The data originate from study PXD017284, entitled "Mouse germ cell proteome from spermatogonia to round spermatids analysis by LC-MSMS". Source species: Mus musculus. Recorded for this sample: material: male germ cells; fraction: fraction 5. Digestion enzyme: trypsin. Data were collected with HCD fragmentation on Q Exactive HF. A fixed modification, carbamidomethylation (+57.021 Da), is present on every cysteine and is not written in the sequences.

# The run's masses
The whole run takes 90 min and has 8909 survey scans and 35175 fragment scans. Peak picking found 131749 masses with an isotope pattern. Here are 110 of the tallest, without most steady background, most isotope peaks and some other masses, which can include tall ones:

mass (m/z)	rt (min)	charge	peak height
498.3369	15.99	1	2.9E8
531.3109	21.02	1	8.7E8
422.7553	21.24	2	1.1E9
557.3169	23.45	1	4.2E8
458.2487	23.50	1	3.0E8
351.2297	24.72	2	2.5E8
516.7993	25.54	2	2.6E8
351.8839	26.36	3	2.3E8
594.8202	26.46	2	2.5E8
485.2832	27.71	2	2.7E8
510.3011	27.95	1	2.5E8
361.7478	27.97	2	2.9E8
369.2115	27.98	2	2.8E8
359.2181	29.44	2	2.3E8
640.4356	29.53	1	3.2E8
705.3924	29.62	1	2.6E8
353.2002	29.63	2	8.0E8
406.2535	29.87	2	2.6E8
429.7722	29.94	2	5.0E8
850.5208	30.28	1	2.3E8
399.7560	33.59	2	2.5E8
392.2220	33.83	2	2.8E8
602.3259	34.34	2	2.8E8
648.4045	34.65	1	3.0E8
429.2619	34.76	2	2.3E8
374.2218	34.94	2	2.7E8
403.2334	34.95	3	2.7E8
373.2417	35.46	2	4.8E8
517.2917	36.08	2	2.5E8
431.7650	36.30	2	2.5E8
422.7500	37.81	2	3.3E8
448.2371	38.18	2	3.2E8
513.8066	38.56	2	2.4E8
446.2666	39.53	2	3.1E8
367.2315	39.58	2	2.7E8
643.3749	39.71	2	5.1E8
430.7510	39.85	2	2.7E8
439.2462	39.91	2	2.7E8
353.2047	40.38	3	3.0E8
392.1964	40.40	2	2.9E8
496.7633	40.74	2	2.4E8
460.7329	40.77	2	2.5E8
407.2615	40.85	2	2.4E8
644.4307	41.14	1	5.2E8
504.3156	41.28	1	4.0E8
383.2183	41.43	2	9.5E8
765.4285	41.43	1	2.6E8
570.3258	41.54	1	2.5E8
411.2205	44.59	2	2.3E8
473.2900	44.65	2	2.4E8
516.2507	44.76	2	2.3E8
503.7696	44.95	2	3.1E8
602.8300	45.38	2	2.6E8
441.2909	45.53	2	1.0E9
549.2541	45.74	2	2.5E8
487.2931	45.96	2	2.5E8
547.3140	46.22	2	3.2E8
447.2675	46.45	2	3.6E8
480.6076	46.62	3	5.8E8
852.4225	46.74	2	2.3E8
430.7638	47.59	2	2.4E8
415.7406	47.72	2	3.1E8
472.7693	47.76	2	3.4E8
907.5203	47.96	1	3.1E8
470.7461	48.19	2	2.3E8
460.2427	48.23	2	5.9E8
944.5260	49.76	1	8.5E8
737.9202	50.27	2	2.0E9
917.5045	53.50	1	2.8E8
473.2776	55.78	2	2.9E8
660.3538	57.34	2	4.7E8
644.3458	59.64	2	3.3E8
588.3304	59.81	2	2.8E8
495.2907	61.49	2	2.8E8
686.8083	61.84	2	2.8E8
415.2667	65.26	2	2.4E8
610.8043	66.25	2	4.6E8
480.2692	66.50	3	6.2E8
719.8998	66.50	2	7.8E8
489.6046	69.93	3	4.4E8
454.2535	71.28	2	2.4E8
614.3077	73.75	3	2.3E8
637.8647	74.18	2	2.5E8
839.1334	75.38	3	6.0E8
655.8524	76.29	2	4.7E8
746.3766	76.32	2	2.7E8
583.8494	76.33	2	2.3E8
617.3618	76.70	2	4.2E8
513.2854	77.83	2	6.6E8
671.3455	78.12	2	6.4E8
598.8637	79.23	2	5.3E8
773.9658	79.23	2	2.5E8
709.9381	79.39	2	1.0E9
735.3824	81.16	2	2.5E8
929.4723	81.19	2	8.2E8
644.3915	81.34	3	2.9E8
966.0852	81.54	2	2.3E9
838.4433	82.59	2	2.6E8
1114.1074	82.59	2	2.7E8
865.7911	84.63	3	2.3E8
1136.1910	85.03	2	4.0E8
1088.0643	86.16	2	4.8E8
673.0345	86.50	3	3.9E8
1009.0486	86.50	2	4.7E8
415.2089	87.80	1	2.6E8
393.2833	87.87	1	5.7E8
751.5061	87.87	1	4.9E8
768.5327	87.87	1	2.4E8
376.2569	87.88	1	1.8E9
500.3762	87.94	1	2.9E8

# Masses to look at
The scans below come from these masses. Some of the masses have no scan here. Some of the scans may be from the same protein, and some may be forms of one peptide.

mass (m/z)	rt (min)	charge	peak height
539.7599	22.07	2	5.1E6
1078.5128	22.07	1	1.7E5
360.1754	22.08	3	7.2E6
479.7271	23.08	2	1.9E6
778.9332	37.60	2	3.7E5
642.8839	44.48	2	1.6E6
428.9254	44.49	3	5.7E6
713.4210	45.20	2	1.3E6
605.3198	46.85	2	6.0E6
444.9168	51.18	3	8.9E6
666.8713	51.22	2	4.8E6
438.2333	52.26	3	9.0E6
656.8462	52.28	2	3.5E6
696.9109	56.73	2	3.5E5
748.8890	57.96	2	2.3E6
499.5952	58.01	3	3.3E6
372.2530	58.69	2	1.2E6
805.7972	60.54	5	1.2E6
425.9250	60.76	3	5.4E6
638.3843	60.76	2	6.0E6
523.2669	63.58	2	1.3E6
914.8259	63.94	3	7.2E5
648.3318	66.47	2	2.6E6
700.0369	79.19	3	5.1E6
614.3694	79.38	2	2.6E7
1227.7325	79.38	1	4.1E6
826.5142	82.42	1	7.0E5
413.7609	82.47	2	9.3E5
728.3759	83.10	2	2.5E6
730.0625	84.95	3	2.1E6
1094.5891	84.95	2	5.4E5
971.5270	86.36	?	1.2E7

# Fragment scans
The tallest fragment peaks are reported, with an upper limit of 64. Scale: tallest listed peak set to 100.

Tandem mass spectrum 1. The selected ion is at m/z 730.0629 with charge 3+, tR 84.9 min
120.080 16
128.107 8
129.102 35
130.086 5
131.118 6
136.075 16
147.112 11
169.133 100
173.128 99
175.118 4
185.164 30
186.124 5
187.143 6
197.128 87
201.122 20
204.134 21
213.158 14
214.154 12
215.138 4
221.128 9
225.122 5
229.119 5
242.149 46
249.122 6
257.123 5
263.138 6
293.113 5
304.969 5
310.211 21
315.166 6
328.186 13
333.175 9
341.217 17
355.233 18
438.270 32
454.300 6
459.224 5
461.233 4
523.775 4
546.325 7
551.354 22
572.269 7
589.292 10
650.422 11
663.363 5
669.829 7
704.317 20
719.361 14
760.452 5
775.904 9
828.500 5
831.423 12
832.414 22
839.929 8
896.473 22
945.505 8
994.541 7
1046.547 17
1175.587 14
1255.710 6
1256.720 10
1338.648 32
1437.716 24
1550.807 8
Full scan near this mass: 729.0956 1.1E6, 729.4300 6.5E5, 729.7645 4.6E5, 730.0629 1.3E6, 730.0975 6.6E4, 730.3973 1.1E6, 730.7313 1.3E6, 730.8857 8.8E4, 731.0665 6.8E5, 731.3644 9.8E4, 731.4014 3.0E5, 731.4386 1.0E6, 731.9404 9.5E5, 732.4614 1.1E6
Fragment ions:
y1-H2O	129.102
y1-NH3	130.086
imm Y	136.075
y1	147.112
int PV-CO	169.133
a2	173.128
int VI-CO	185.164
y2-H2O	186.124
int TL-CO	187.143
int PV	197.128
b2	201.122
y2	204.134
int VI	213.158
int IQ-CO	214.154
int TL	215.138
int IQ	242.149
int QQ	257.123
int VY	263.138
int YE	293.113
int IPV	310.211
y3-H2O	315.166
y3	333.175
int VIQ	341.217
int IQI	355.233
int PVIQ	438.270
int VIQI	454.300
y4	461.233
y9(2+)	523.775
int PVIQI	551.354
y5-NH3	572.269
y5	589.292
int PVIQIV	650.422
y17(3+)	663.363
y11(2+)	669.829
y6	704.317
y12(2+)	719.361
y13(2+)	775.904
y14-NH3(2+)	831.423
y7	832.414
y14(2+)	839.929
y15(2+)	896.473
y8	945.505
y17(2+)	994.541
y9	1046.547
y10	1175.587
y11	1338.648
y12	1437.716
y13	1550.807
Top hit: SIPVIQIVYETLKDQQEGK
Certainty: secure, 99%
Protein: ATP-dependent RNA helicase DDX1 (Ddx1, Q91VR5)

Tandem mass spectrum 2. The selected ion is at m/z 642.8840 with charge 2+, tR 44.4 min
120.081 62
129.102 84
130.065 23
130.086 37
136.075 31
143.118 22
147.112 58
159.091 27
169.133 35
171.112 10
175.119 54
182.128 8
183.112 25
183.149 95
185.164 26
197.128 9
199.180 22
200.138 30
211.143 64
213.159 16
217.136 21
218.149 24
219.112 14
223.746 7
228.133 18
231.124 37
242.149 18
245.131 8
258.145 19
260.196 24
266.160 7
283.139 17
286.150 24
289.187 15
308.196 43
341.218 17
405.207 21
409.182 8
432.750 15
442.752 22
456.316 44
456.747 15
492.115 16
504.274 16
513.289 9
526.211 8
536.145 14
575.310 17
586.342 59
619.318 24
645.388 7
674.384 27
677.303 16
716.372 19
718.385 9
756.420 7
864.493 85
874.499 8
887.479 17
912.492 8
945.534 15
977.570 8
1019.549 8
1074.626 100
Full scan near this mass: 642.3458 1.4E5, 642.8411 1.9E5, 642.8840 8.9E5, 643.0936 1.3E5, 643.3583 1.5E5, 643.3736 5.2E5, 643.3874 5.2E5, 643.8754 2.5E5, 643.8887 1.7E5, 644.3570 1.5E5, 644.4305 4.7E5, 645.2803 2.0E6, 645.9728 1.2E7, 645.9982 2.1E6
Fragment ions:
y1-H2O	129.102
y1-NH3	130.086
y1	147.112
a2	183.149
b2	211.143
y2	260.196
b3	308.196
int PSSH	409.182
y8(2+)	432.750
y4	456.316
b10(2+)	513.289
y11(2+)	586.342
int PLPSSH	619.318
b7-H2O	674.384
y8	864.493
y9	977.570
y10	1074.626
Top hit: LPPLPSSHPVLK
Certainty: secure, 99%
Protein: TOM1-like protein 1 (Tom1l1, Q923U0)

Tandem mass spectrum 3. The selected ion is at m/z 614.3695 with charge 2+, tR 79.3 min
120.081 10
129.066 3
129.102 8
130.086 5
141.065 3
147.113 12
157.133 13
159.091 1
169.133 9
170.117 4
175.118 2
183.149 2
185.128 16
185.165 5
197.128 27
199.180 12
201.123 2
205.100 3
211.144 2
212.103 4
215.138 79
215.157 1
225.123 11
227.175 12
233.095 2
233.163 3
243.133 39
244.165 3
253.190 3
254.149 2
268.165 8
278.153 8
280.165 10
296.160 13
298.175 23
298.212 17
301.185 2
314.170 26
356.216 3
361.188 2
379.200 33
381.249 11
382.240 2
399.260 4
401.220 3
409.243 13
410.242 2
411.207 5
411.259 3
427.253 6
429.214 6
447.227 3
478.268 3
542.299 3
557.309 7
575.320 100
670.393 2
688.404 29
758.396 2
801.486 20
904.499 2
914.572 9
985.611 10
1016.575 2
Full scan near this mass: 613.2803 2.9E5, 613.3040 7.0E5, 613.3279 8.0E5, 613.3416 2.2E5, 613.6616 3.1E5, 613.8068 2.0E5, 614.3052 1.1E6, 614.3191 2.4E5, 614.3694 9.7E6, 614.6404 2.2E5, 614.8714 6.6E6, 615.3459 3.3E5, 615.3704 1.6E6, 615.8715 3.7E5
Fragment ions:
y1-H2O	129.102
y1-NH3	130.086
y1	147.113
int LA-CO	157.133
int PV-CO	169.133
int IP-CO	183.149
int LA	185.128
int PV	197.128
int LL-CO	199.180
int VT	201.123
int TM-CO	205.100
int IP	211.144
a2	215.138
b2-H2O	225.123
int LL	227.175
int TM	233.095
b2	243.133
y2	278.153
int PVT-H2O	280.165
b3-H2O	296.160
int PVT	298.175
int LAL	298.212
b3	314.170
y3-H2O	361.188
y3	379.200
a4	399.260
b4-H2O	409.243
int IPVT	411.259
b4	427.253
int PVTM	429.214
y4	478.268
y5-H2O	557.309
y5	575.320
y6-H2O	670.393
y6	688.404
y7	801.486
y8	914.572
y9	985.611
Top hit: ELALLIPVTMK
Certainty: secure, 99%
Protein: Meiosis initiator protein (Meiosin, A0A5K7RLP0)

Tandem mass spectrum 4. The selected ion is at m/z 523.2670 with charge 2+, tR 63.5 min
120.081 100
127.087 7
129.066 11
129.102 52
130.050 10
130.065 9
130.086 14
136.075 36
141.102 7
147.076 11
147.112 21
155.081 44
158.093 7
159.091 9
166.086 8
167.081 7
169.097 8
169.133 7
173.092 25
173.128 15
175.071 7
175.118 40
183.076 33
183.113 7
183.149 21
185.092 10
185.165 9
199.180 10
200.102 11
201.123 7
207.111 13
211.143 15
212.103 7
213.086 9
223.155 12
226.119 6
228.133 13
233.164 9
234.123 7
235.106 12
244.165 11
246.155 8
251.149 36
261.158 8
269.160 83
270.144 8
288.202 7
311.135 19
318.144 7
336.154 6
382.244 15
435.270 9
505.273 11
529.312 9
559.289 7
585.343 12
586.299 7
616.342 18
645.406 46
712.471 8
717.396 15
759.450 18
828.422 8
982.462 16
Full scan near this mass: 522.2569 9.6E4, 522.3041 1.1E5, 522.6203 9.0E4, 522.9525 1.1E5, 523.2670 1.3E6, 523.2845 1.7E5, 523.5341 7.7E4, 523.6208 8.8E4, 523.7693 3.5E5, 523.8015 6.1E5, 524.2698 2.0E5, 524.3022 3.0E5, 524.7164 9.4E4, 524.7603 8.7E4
Fragment ions:
imm F	120.081
a2	173.092
b2-H2O	183.076
y2-H2O	251.149
y2	269.160
b3-H2O	311.135
int TSF-H2O	318.144
int TSF	336.154
y3	382.244
y4	529.312
y5	616.342
y6	717.396
y7-NH3	828.422
Top hit: EAQTSFLHL
Certainty: secure, 99%
Protein: ATP-dependent RNA helicase DDX1 (Ddx1, Q91VR5)

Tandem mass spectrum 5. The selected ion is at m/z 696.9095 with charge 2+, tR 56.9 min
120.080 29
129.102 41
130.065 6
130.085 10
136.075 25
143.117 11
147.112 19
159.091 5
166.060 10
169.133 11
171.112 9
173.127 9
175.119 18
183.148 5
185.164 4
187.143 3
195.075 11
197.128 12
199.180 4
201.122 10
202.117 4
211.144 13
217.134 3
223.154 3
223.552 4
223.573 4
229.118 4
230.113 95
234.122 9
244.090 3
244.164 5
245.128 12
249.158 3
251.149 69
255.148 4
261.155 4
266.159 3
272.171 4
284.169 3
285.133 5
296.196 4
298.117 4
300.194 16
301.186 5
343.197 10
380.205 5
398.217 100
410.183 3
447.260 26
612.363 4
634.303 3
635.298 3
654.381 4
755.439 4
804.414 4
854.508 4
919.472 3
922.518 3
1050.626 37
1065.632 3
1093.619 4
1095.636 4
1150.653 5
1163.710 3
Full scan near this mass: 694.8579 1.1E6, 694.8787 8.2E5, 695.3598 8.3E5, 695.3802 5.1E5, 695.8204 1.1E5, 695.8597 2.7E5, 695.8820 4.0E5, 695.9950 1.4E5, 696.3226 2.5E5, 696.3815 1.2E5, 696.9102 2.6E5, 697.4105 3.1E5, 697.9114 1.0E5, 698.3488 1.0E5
Fragment ions:
y1-H2O	129.102
y1-NH3	130.085
y1	147.112
a2	202.117
b2	230.113
y2-H2O	266.159
y2	284.169
int PVV	296.196
b3	343.197
y7	755.439
y8	854.508
y10	1050.626
y11	1163.710
Top hit: TQIPVVSSALLHK
Certainty: secure, 98%
Protein: Centrosome-associated protein ALMS1 (Alms1, Q8K4E0)

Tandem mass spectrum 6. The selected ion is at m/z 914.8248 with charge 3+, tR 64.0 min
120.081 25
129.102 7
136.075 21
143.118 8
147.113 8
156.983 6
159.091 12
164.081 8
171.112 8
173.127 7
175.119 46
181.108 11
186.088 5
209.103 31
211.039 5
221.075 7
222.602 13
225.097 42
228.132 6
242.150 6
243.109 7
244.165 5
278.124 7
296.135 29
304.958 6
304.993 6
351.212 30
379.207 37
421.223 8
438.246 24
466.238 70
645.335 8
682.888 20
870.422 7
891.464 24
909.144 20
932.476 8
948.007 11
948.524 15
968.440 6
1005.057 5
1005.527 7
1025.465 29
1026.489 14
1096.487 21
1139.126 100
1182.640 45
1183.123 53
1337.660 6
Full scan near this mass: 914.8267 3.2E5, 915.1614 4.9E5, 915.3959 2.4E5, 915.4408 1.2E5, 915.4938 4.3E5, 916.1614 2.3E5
Fragment ions:
a2	143.118
b2	171.112
y1	175.119
y3-H2O(2+)	209.103
int HS	225.097
b3	242.150
int AHS-H2O	278.124
int AHS	296.135
a4	351.212
b4	379.207
a5	438.246
b5	466.238
y5	645.335
y11(2+)	682.888
y16(2+)	891.464
precursor-NH3(3+)	909.144
y17(2+)	948.007
y21(2+)	1139.126
y22(2+)	1182.640
Top hit: AVAHSPTALISGGTDTHLVIRPLMER
Certainty: probable, 90%
Protein: U3 small nucleolar RNA-associated protein 4 homolog (Utp4, Q8R2N2)

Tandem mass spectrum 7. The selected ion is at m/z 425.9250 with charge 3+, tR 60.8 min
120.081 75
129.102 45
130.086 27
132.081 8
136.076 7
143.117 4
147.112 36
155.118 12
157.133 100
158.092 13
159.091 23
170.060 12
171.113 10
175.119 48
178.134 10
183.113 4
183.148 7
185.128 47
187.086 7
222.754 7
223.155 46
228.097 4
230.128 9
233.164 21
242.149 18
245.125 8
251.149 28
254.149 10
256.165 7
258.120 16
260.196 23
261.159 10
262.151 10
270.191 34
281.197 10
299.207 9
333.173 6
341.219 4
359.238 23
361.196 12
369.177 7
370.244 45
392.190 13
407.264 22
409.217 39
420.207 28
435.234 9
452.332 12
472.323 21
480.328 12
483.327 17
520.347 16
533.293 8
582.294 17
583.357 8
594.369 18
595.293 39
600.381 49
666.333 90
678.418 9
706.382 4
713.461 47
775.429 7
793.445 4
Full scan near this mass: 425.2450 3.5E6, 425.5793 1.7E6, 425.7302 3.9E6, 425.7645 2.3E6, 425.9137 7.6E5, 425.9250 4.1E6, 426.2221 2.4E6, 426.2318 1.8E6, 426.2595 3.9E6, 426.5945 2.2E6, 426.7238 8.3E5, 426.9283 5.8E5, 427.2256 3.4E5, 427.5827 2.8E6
Fragment ions:
imm F	120.081
y1-H2O	129.102
y1-NH3	130.086
y1	147.112
b2-NH3	183.113
b5-H2O(2+)	233.164
int AVA	242.149
y2	260.196
b3-H2O	281.197
b3	299.207
b4	370.244
y3	407.264
b5	483.327
y4	520.347
y6	678.418
y7-H2O	775.429
y7	793.445
Top hit: KAVALDGTLFLK
Certainty: secure, 99%
Protein: Structural maintenance of chromosomes protein 1B (Smc1b, Q920F6)

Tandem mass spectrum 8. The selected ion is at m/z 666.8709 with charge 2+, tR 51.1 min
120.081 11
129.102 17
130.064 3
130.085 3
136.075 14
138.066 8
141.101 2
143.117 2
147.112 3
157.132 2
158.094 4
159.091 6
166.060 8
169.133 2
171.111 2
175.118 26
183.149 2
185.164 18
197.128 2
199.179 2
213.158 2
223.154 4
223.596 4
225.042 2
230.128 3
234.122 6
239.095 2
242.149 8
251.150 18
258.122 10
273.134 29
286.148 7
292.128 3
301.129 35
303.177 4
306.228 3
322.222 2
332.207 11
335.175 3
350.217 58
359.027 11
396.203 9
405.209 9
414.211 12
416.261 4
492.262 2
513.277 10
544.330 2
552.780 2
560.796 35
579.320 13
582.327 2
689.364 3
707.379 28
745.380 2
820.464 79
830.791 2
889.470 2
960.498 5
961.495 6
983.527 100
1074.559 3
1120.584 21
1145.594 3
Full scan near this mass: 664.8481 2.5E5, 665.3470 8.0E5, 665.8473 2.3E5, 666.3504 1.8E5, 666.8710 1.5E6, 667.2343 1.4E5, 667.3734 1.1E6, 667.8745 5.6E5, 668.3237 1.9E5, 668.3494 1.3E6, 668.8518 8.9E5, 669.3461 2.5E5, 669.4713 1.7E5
Fragment ions:
imm Y	136.075
y1-NH3	158.094
y1	175.118
a2	185.164
b2	213.158
int LH-CO	223.154
int IQ	242.149
int LH	251.150
int HY-CO	273.134
y2-NH3	286.148
int QY	292.128
int HY	301.129
y2	303.177
a3	322.222
b3-H2O	332.207
b3	350.217
int YIQ	405.209
int LHY	414.211
y3	416.261
y7(2+)	492.262
b4	513.277
y8(2+)	560.796
y4	579.320
y5	707.379
y6	820.464
y7	983.527
y8	1120.584
Top hit: VLHYIQYLQR
Certainty: secure, 99%
Protein: Meiosis initiator protein (Meiosin, A0A5K7RLP0)

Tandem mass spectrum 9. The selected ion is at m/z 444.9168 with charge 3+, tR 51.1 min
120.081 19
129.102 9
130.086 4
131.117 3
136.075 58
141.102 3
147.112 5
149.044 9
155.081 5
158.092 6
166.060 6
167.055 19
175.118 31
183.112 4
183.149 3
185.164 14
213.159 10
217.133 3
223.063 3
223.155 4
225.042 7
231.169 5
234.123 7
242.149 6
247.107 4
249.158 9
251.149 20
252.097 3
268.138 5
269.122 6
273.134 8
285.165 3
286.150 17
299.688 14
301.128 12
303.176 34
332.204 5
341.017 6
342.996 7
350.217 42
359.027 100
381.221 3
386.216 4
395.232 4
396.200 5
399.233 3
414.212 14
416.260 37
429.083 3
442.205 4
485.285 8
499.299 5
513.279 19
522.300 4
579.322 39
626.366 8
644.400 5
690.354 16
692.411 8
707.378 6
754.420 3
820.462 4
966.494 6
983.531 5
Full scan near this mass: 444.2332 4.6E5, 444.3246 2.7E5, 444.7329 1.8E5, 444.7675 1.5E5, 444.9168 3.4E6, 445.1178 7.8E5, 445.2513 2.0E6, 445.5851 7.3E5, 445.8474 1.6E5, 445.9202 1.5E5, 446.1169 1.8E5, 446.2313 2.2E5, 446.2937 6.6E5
The same neutral mass as scan 8, in a different charge state and at about the same time. Recurring here: that scan's b4, y1, y2, y3, y4, y5, y6 and y7.
Fragment ions:
imm Y	136.075
y1-NH3	158.092
y1	175.118
a2	185.164
b2	213.159
int LH-CO	223.155
int IQ	242.149
int LH	251.149
int HY-CO	273.134
y2-H2O	285.165
y2-NH3	286.150
int HY	301.128
y2	303.176
b3-H2O	332.204
b3	350.217
y3-NH3	399.233
int LHY	414.212
y3	416.260
a4	485.285
b4	513.279
y4	579.322
b5	626.366
y5-NH3	690.354
y5	707.378
b6	754.420
y6	820.462
y7-NH3	966.494
y7	983.531
Top hit: VLHYIQYLQR
Certainty: secure, 99%
Protein: Meiosis initiator protein (Meiosin, A0A5K7RLP0)

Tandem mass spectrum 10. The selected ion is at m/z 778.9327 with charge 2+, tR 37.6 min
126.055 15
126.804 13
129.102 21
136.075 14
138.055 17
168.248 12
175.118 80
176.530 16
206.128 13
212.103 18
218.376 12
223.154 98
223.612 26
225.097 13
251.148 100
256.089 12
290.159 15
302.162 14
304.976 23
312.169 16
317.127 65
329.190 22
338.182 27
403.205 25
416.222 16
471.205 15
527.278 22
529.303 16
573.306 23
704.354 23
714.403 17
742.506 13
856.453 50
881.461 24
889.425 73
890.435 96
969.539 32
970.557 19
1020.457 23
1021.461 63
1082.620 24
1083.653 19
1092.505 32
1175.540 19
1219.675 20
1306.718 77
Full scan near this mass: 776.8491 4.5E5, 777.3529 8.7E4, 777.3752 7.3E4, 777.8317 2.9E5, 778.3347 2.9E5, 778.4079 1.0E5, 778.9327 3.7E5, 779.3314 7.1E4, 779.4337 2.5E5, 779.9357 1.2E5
Fragment ions:
y1	175.118
a2	223.154
int SH	225.097
b2	251.148
y3-NH3	312.169
y3	329.190
b3	338.182
y4	416.222
y5	529.303
y8	856.453
y9	969.539
y10	1082.620
y11	1219.675
y12	1306.718
Top hit: HLSHLLAQQLSPGR
Certainty: secure, 99%
Protein: ATP-dependent DNA helicase Q5 (Recql5, Q8VID5)

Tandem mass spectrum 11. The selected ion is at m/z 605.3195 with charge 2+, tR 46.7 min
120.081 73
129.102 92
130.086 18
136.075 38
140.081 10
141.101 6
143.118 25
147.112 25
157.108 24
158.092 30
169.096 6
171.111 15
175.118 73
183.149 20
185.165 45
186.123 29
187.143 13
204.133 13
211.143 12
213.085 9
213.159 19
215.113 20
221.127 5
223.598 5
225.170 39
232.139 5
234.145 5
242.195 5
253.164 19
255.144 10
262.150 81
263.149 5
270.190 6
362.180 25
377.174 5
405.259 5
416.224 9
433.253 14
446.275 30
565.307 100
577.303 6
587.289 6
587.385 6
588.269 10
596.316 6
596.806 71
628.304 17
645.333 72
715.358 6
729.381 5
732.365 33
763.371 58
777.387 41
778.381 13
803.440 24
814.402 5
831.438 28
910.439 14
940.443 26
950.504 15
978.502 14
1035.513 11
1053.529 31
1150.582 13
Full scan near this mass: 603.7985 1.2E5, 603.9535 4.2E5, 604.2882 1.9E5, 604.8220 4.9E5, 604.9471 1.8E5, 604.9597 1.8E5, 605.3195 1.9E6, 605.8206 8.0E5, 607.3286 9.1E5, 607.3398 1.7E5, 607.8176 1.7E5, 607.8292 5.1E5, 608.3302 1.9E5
Fragment ions:
imm F	120.081
imm Y	136.075
y1-H2O	157.108
y1-NH3	158.092
y1	175.118
int PD	213.085
y2-NH3	215.113
y2	232.139
a2	242.195
b2-NH3	253.164
b2	270.190
y3-NH3	362.180
a3	405.259
b7(2+)	416.224
b3	433.253
y5	565.307
precursor-H2O(2+)	596.316
precursor-NH3(2+)	596.806
b5-NH3	628.304
b5	645.333
b6	732.365
y7	777.387
a7	803.440
b7-NH3	814.402
b7	831.438
y8	940.443
a8	950.504
b8	978.502
b9	1035.513
y9	1053.529
Top hit: RLYPDSVFGR
Certainty: secure, 99%
Protein: Structural maintenance of chromosomes protein 1B (Smc1b, Q920F6)

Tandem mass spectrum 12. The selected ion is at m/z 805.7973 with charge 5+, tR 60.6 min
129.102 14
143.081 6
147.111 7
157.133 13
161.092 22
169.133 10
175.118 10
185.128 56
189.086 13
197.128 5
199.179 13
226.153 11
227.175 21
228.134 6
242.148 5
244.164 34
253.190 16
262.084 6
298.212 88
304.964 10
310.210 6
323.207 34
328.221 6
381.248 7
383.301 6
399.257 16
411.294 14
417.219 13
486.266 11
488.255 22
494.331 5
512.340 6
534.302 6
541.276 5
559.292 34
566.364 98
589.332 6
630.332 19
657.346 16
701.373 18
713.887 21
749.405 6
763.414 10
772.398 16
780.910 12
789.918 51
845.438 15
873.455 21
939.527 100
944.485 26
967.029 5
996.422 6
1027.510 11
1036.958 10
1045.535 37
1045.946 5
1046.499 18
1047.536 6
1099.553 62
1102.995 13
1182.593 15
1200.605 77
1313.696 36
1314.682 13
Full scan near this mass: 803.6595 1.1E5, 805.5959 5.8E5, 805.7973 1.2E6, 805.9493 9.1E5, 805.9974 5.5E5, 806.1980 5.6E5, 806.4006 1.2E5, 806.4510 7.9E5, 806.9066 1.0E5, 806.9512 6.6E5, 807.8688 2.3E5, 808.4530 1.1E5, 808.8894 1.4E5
Fragment ions:
a2	161.092
y1	175.118
b2	189.086
y3	417.219
y4	488.255
int PVSLH	534.302
y5	559.292
y6	630.332
y7	701.373
y8	772.398
y16-H2O(2+)	780.910
y16(2+)	789.918
y17-NH3(2+)	845.438
y9	873.455
y10	944.485
y19(2+)	967.029
b18(2+)	996.422
b19-H2O(2+)	1036.958
y11	1045.535
b19(2+)	1045.946
y12	1182.593
Top hit: TSQNLASSHTYDNFHSNSVLLQPVSLHTATAAAAANQR picked at isotope +2
Certainty: probable, 90%
Protein: TOM1-like protein 1 (Tom1l1, Q923U0)

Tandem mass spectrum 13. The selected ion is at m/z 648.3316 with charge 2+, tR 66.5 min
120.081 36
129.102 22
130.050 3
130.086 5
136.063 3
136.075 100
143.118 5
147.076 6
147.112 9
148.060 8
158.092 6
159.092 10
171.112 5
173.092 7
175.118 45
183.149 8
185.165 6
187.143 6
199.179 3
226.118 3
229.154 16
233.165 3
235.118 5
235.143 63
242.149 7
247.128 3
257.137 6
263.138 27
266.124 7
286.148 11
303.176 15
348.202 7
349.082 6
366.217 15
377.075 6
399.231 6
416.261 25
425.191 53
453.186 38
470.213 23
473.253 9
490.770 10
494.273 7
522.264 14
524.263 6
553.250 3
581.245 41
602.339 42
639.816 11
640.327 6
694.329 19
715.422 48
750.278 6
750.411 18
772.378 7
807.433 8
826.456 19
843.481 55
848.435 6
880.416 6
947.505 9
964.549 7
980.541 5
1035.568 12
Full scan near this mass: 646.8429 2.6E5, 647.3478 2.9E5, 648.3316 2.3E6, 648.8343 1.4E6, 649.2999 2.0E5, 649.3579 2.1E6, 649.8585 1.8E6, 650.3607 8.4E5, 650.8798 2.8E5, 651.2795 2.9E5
Fragment ions:
imm F	120.081
y1-NH3	158.092
imm W	159.092
y1	175.118
int QL	242.149
int HQ	266.124
y2-NH3	286.148
y2	303.176
y3-NH3	399.231
y3	416.261
a4	425.191
b4	453.186
int GFHQ	470.213
y7(2+)	490.770
a5	553.250
b5	581.245
y4	602.339
precursor-NH3(2+)	639.816
b6	694.329
y5	715.422
y6-NH3	826.456
y6	843.481
b7	880.416
y7	980.541
Top hit: (pyro)-QGFHQLWLQR
Certainty: secure, 99%
Protein: U3 small nucleolar RNA-associated protein 4 homolog (Utp4, Q8R2N2)

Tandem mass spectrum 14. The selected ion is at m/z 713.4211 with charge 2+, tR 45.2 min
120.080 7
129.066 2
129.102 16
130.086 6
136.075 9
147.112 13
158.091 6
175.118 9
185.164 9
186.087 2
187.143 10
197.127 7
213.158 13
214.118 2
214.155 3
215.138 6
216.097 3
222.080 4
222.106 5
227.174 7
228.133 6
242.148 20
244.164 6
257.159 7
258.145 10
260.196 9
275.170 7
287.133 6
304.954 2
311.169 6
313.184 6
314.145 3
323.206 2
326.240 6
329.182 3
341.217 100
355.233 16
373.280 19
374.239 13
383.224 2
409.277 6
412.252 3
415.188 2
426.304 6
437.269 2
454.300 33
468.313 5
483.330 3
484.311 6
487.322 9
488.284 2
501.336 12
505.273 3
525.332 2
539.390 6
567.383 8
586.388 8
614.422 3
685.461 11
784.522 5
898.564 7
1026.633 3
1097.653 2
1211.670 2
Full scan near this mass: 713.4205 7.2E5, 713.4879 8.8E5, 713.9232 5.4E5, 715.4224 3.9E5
Fragment ions:
y1-H2O	129.102
y1-NH3	130.086
y1	147.112
a2	187.143
b2-H2O	197.127
b2	215.138
y2-H2O	257.159
y2-NH3	258.145
y2	275.170
int TNA	287.133
b3-H2O	311.169
int NVV	313.184
int NAQ	314.145
b3	329.182
int IVQ	341.217
y3	374.239
int NVVV	412.252
y4	487.322
y5	586.388
y6	685.461
y7	784.522
y8	898.564
y9	1026.633
y10	1097.653
Top hit: ITNAQNVVVIVQK
Certainty: secure, 99%
Protein: AP-4 complex subunit epsilon-1 (Ap4e1, Q80V94)

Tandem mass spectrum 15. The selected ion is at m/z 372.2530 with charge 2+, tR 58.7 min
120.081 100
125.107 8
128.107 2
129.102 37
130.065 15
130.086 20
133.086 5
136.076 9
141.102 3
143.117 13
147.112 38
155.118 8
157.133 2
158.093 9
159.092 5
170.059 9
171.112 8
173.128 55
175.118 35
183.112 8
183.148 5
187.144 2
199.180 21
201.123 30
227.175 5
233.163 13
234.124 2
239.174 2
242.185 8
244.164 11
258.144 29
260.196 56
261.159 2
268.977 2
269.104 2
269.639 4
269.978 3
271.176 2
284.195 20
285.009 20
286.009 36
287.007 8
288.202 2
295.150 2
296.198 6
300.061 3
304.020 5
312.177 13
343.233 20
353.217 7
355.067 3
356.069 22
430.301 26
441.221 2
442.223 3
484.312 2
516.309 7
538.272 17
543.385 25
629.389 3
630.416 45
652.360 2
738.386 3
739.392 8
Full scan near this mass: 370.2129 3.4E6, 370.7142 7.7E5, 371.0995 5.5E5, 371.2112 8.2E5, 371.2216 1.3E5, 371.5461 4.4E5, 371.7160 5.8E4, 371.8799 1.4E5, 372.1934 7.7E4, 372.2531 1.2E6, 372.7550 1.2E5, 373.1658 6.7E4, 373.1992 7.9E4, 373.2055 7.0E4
Fragment ions:
y1-H2O	129.102
y1-NH3	130.086
y1	147.112
a2	173.128
b2-H2O	183.112
b2	201.123
y2-H2O	242.185
int SLG	258.144
y2	260.196
int LGL	284.195
b3-H2O	296.198
b4-H2O	353.217
y4	430.301
b5	484.312
y5	543.385
y6	630.416
Top hit: ISLGLLK
Certainty: uncertain, 50%
Other contenders: LSLGILK (outside chance, 30%)
Protein: Integrator complex subunit 11 (Ints11, Q9CWS4) (or a close relative), if the peptide is right

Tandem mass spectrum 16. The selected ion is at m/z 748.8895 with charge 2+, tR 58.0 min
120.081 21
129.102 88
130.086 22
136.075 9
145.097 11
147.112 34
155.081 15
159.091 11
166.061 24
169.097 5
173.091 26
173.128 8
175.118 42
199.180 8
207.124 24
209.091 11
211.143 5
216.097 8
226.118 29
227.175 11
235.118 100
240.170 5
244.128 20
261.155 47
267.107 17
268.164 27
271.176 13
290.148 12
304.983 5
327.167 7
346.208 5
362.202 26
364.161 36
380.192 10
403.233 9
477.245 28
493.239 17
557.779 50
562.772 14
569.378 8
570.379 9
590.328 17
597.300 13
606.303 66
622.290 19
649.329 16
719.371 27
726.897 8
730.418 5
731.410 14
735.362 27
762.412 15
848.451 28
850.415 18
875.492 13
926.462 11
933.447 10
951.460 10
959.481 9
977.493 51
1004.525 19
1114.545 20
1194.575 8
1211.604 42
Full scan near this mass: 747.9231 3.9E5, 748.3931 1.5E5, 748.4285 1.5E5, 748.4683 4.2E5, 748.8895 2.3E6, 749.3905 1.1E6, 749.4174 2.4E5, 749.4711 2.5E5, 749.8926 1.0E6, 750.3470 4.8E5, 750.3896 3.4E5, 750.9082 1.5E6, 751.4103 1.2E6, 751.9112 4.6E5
Fragment ions:
y1-H2O	129.102
y1-NH3	130.086
a2	145.097
y1	147.112
b2-H2O	155.081
b2	173.091
int IL-CO	199.180
int PH-CO	207.124
int LP	211.143
int TN	216.097
int IL	227.175
int PH	235.118
y2-NH3	244.128
y2	261.155
int HE	267.107
b3-H2O	268.164
y3	362.202
int PHE	364.161
int HEI	380.192
int LPHE	477.245
y4	493.239
y9(2+)	557.779
int PHEIL	590.328
y10-H2O(2+)	597.300
y10(2+)	606.303
y5	622.290
b6	649.329
int PHEILE	719.371
y6	735.362
b7	762.412
y7	848.451
b8	875.492
y8-H2O	959.481
y8	977.493
b9	1004.525
y9	1114.545
y10-NH3	1194.575
y10	1211.604
Top hit: ATLPHEILEMTNK
Certainty: secure, 99%
Protein: Eukaryotic initiation factor 4A-III (Eif4a3, Q91VC3)

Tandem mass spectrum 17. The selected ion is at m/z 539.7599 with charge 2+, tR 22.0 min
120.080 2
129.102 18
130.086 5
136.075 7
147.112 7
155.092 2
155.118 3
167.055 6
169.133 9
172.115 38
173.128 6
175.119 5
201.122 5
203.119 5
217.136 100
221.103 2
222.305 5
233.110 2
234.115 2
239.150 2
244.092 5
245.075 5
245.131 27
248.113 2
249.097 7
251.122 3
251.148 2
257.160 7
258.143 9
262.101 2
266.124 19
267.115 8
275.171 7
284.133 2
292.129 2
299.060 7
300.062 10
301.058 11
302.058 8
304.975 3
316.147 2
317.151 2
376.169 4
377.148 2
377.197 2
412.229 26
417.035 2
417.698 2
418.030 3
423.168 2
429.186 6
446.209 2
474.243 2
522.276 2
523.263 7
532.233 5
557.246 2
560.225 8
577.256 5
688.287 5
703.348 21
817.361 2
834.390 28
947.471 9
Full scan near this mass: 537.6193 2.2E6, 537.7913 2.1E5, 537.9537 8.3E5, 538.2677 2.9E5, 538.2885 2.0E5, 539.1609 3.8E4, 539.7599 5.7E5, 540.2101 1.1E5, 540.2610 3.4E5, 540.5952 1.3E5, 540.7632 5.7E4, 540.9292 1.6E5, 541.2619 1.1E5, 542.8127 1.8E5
Fragment ions:
y1-H2O	129.102
y1-NH3	130.086
imm Y	136.075
y1	147.112
a2	217.136
b2	245.131
y2-H2O	257.160
y2-NH3	258.143
int QH	266.124
y2	275.171
int YQ	292.129
b3	376.169
y3	412.229
y6(2+)	417.698
int MYQ	423.168
int YQH	429.186
y7(2+)	474.243
y4-H2O	522.276
y4-NH3	523.263
int YQHQ	557.246
int MYQH	560.225
y5	703.348
y6-NH3	817.361
y6	834.390
y7	947.471
Top hit: MLMYQHQK
Certainty: secure, 99%
Protein: tRNA (guanine(26)-N(2))-dimethyltransferase (Trmt1, Q3TX08)

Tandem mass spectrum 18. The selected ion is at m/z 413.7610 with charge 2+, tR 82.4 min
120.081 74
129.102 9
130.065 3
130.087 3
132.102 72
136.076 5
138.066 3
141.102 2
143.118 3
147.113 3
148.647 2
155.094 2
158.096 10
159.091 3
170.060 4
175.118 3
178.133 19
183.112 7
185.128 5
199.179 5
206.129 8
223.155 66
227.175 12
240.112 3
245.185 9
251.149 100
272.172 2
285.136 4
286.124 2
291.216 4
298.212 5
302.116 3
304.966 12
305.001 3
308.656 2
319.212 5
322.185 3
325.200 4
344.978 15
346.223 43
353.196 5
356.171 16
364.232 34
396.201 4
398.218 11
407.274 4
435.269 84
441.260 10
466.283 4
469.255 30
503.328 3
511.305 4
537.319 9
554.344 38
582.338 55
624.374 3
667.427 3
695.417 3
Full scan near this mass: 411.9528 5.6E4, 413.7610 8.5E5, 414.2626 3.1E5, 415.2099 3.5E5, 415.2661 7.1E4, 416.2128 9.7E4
Fragment ions:
imm F	120.081
y1	132.102
int LA	185.128
a2	223.155
y2-H2O	227.175
y2	245.185
b2	251.149
int LLA	298.212
b3-H2O	346.223
b3	364.232
a4	407.274
b4	435.269
a5	554.344
b5	582.338
a6	667.427
b6	695.417
Top hit: HLLAFLL
Certainty: probable, 85%
Other contenders: HILAFLL (outside chance, 5%)
Protein: Eukaryotic translation initiation factor 2 subunit 2 (Eif2s2, Q99L45)

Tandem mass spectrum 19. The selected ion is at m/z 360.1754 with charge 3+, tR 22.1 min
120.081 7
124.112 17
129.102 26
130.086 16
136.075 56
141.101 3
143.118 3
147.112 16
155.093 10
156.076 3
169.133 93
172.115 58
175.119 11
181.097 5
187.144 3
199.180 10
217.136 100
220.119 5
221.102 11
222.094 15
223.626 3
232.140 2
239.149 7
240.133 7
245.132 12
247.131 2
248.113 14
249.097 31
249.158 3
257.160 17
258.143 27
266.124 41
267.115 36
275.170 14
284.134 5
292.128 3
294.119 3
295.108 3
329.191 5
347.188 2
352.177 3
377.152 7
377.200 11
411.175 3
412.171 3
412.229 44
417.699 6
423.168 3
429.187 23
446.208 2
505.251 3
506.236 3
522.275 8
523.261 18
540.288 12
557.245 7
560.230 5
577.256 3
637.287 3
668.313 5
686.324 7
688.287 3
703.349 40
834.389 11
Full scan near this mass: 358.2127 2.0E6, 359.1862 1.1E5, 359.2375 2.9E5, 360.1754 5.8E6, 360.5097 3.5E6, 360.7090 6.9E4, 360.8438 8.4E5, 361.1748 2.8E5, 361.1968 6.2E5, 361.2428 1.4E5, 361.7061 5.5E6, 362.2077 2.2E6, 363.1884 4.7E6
Same neutral mass as scan 17, at another charge and at about the same time. The peaks in common include scan 17's b2, y1, y2, y3, y5, y6 and y6(2+).
Fragment ions:
y1-H2O	129.102
y1-NH3	130.086
imm Y	136.075
y1	147.112
a2	217.136
b2	245.132
y2-H2O	257.160
y2-NH3	258.143
int QH	266.124
int MY-CO	267.115
y2	275.170
int YQ	292.128
int MY	295.108
y5(2+)	352.177
y3	412.229
y6(2+)	417.699
int MYQ	423.168
int YQH	429.187
y4-H2O	522.275
y4-NH3	523.261
y4	540.288
int YQHQ	557.245
int MYQH	560.230
y5-NH3	686.324
y5	703.349
y6	834.389
Top hit: MLMYQHQK
Certainty: secure, 99%
Protein: tRNA (guanine(26)-N(2))-dimethyltransferase (Trmt1, Q3TX08)

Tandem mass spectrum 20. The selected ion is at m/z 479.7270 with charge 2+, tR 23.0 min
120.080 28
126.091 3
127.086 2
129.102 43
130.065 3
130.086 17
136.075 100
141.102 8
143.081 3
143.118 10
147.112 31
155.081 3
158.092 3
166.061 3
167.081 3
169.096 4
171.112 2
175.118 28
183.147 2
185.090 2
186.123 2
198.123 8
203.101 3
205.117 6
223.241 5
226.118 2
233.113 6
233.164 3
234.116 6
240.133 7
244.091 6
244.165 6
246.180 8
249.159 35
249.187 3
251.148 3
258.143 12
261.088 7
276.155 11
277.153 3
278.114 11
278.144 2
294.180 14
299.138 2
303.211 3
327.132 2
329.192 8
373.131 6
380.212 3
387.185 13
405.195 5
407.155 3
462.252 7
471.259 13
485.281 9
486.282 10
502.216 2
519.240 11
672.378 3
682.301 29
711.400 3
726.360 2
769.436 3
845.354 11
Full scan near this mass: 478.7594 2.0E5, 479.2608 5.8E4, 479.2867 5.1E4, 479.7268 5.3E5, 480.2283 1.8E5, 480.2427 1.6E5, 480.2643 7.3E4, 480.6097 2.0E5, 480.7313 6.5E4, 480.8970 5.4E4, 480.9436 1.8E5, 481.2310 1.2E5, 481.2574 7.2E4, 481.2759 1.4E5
Fragment ions:
y1-H2O	129.102
y1-NH3	130.086
imm Y	136.075
y1	147.112
int NE	244.091
a2	249.159
y2-H2O	258.143
y2	276.155
b2	277.153
int YN	278.114
int YY-CO	299.138
int YY	327.132
int NEE	373.131
y3-H2O	387.185
y3	405.195
int YNE	407.155
y4-NH3	502.216
y4	519.240
y5	682.301
y6	845.354
Top hit: LYYNEEK
Certainty: secure, 99%
Protein: Structural maintenance of chromosomes protein 1B (Smc1b, Q920F6)

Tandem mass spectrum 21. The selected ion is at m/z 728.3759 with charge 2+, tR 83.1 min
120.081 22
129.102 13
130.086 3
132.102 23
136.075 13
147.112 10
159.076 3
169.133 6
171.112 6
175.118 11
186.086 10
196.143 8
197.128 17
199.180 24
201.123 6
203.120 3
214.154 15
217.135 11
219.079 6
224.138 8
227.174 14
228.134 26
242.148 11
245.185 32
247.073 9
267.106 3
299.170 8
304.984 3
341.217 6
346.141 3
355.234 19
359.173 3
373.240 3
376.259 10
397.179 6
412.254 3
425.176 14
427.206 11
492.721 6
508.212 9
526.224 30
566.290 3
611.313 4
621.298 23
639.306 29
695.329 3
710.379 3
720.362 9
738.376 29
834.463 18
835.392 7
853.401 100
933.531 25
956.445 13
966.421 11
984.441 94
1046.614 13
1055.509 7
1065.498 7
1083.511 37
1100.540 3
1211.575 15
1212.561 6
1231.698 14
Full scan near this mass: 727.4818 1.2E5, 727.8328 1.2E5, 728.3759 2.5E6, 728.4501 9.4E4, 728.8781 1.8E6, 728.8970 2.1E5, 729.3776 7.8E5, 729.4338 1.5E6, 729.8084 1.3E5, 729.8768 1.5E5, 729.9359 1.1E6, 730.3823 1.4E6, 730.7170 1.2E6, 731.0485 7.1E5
Fragment ions:
y1	132.102
b2	159.076
int QL-CO	214.154
int DM-CO	219.079
y2-H2O	227.174
int VQ	228.134
int QL	242.148
y2	245.185
int DM	247.073
int EH	267.106
int VQL	341.217
int VDM	346.141
y3-H2O	355.234
int MVQ	359.173
y3	373.240
a4	397.179
b4	425.176
b8(2+)	427.206
b9(2+)	492.721
b5-H2O	508.212
b5	526.224
a6	611.313
b6-H2O	621.298
b6	639.306
a7	710.379
b7-H2O	720.362
b7	738.376
b8-H2O	835.392
b8	853.401
a9	956.445
b9	984.441
a10	1055.509
b10-H2O	1065.498
b10	1083.511
b11	1211.575
Top hit: SAEHTLVDMVQLL
Certainty: secure, 99%
Protein: Golgi-specific brefeldin A-resistance guanine nucleotide exchange factor 1 (Gbf1, Q6DFZ1)

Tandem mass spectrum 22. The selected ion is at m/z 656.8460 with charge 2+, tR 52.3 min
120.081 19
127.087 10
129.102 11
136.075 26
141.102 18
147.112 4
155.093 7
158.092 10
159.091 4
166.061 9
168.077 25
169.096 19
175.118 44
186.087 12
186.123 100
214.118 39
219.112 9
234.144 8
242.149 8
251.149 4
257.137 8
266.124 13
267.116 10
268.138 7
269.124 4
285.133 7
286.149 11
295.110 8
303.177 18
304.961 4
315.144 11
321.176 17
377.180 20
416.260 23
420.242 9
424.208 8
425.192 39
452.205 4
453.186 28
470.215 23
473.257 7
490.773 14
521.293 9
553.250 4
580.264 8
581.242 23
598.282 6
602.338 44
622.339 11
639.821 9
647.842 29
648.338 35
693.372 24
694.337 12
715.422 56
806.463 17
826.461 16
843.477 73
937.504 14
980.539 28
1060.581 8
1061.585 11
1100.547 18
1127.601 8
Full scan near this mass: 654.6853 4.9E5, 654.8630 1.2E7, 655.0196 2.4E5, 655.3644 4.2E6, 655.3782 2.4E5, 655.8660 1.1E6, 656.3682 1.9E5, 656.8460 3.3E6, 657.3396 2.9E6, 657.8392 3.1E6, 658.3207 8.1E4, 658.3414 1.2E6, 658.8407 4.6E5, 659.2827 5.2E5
Against scan 13, this peptide measures about 17.03 Da heavier. Recurring here: scan 13's y1, y2, y3, y4, y5, y6, y7 and y7(2+). Moved by the same mass: scan 13's b4 to 470.215.
Fragment ions:
imm F	120.081
a2	158.092
imm W	159.091
b2-H2O	168.077
y1	175.118
b2	186.087
int QL	242.149
int FH-CO	257.137
int HQ	266.124
int FH	285.133
y2-NH3	286.149
y2	303.177
b3-H2O	315.144
y3	416.260
b4-H2O	452.205
b4-NH3	453.186
b4	470.215
y7(2+)	490.773
b5-H2O	580.264
b5-NH3	581.242
y4	602.338
precursor-H2O(2+)	647.842
precursor-NH3(2+)	648.338
y5	715.422
y6-NH3	826.461
y6	843.477
y7	980.539
y8	1127.601
Top hit: QGFHQLWLQR
Certainty: secure, 99%
Protein: U3 small nucleolar RNA-associated protein 4 homolog (Utp4, Q8R2N2)
Another precursor seems to contribute: NVYMLATTVSSK [z=2] - y1 147.112, b2 214.118, y2 234.144, y3 321.176, b3 377.180, y4 420.242, y5 521.293, y6 622.339, y7 693.372, y8 806.463, y9 937.504

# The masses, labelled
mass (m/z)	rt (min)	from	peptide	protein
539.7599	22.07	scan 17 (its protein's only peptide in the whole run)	MLMYQHQK	Trmt1 (rests on one peptide)
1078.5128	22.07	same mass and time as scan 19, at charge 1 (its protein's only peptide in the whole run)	MLMYQHQK	Trmt1 (rests on one peptide)
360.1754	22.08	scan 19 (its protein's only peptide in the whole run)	MLMYQHQK	Trmt1 (rests on one peptide)
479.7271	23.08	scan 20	LYYNEEK	Smc1b
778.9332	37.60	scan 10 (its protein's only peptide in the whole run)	HLSHLLAQQLSPGR	Recql5 (rests on one peptide)
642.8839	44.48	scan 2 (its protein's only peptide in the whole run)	LPPLPSSHPVLK	Tom1l1 (rests on one peptide)
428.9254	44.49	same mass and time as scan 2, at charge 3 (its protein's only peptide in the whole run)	LPPLPSSHPVLK	Tom1l1 (rests on one peptide)
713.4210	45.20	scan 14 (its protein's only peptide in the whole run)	ITNAQNVVVIVQK	Ap4e1 (rests on one peptide)
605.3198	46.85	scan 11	RLYPDSVFGR	Smc1b
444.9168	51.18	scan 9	VLHYIQYLQR	Meiosin
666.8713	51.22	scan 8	VLHYIQYLQR	Meiosin
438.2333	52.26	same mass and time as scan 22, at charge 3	QGFHQLWLQR	Utp4
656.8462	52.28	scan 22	QGFHQLWLQR	Utp4
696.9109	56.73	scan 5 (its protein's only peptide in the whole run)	TQIPVVSSALLHK	Alms1 (rests on one peptide)
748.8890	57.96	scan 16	ATLPHEILEMTNK	Eif4a3
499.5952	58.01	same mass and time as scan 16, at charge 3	ATLPHEILEMTNK	Eif4a3
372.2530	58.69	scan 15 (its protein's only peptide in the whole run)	ISLGLLK (uncertain)	Ints11 (or a close relative), if the peptide is right (rests on one peptide)
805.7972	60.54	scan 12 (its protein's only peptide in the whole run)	TSQNLASSHTYDNFHSNSVLLQPVSLHTATAAAAANQR picked at isotope +2	Tom1l1 (rests on one peptide)
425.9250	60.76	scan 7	KAVALDGTLFLK	Smc1b
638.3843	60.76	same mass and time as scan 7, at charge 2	KAVALDGTLFLK	Smc1b
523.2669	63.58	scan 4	EAQTSFLHL	Ddx1
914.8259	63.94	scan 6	AVAHSPTALISGGTDTHLVIRPLMER	Utp4
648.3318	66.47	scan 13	(pyro)-QGFHQLWLQR	Utp4
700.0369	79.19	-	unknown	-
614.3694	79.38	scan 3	ELALLIPVTMK	Meiosin
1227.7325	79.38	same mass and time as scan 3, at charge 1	ELALLIPVTMK	Meiosin
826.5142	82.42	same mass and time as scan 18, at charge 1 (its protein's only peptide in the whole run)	HLLAFLL	Eif2s2 (rests on one peptide)
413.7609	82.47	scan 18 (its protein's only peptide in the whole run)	HLLAFLL	Eif2s2 (rests on one peptide)
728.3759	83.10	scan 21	SAEHTLVDMVQLL	Gbf1
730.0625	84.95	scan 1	SIPVIQIVYETLKDQQEGK	Ddx1
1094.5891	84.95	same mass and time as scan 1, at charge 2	SIPVIQIVYETLKDQQEGK	Ddx1
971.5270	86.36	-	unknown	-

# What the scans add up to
- Scans 1 and 4: 2 peptides of ATP-dependent RNA helicase DDX1 (Ddx1, Q91VR5). These scans cover residues 57-75 and 721-729 of its 740 residues.
- Scans 2 and 12: 2 peptides of TOM1-like protein 1 (Tom1l1, Q923U0). These scans cover residues 382-431 of its 474 residues.
- Scans 3, 8 and 9: 2 peptides of Meiosis initiator protein (Meiosin, A0A5K7RLP0). These scans cover residues 36-46 and 61-70 of its 589 residues.
- Scans 6, 13 and 22: 2 peptides of U3 small nucleolar RNA-associated protein 4 homolog (Utp4, Q8R2N2). These scans cover residues 292-317 and 570-579 of its 686 residues.
- Scans 7, 11 and 20: 3 peptides of Structural maintenance of chromosomes protein 1B (Smc1b, Q920F6). These scans cover residues 228-234, 509-518 and 637-648 of its 1248 residues.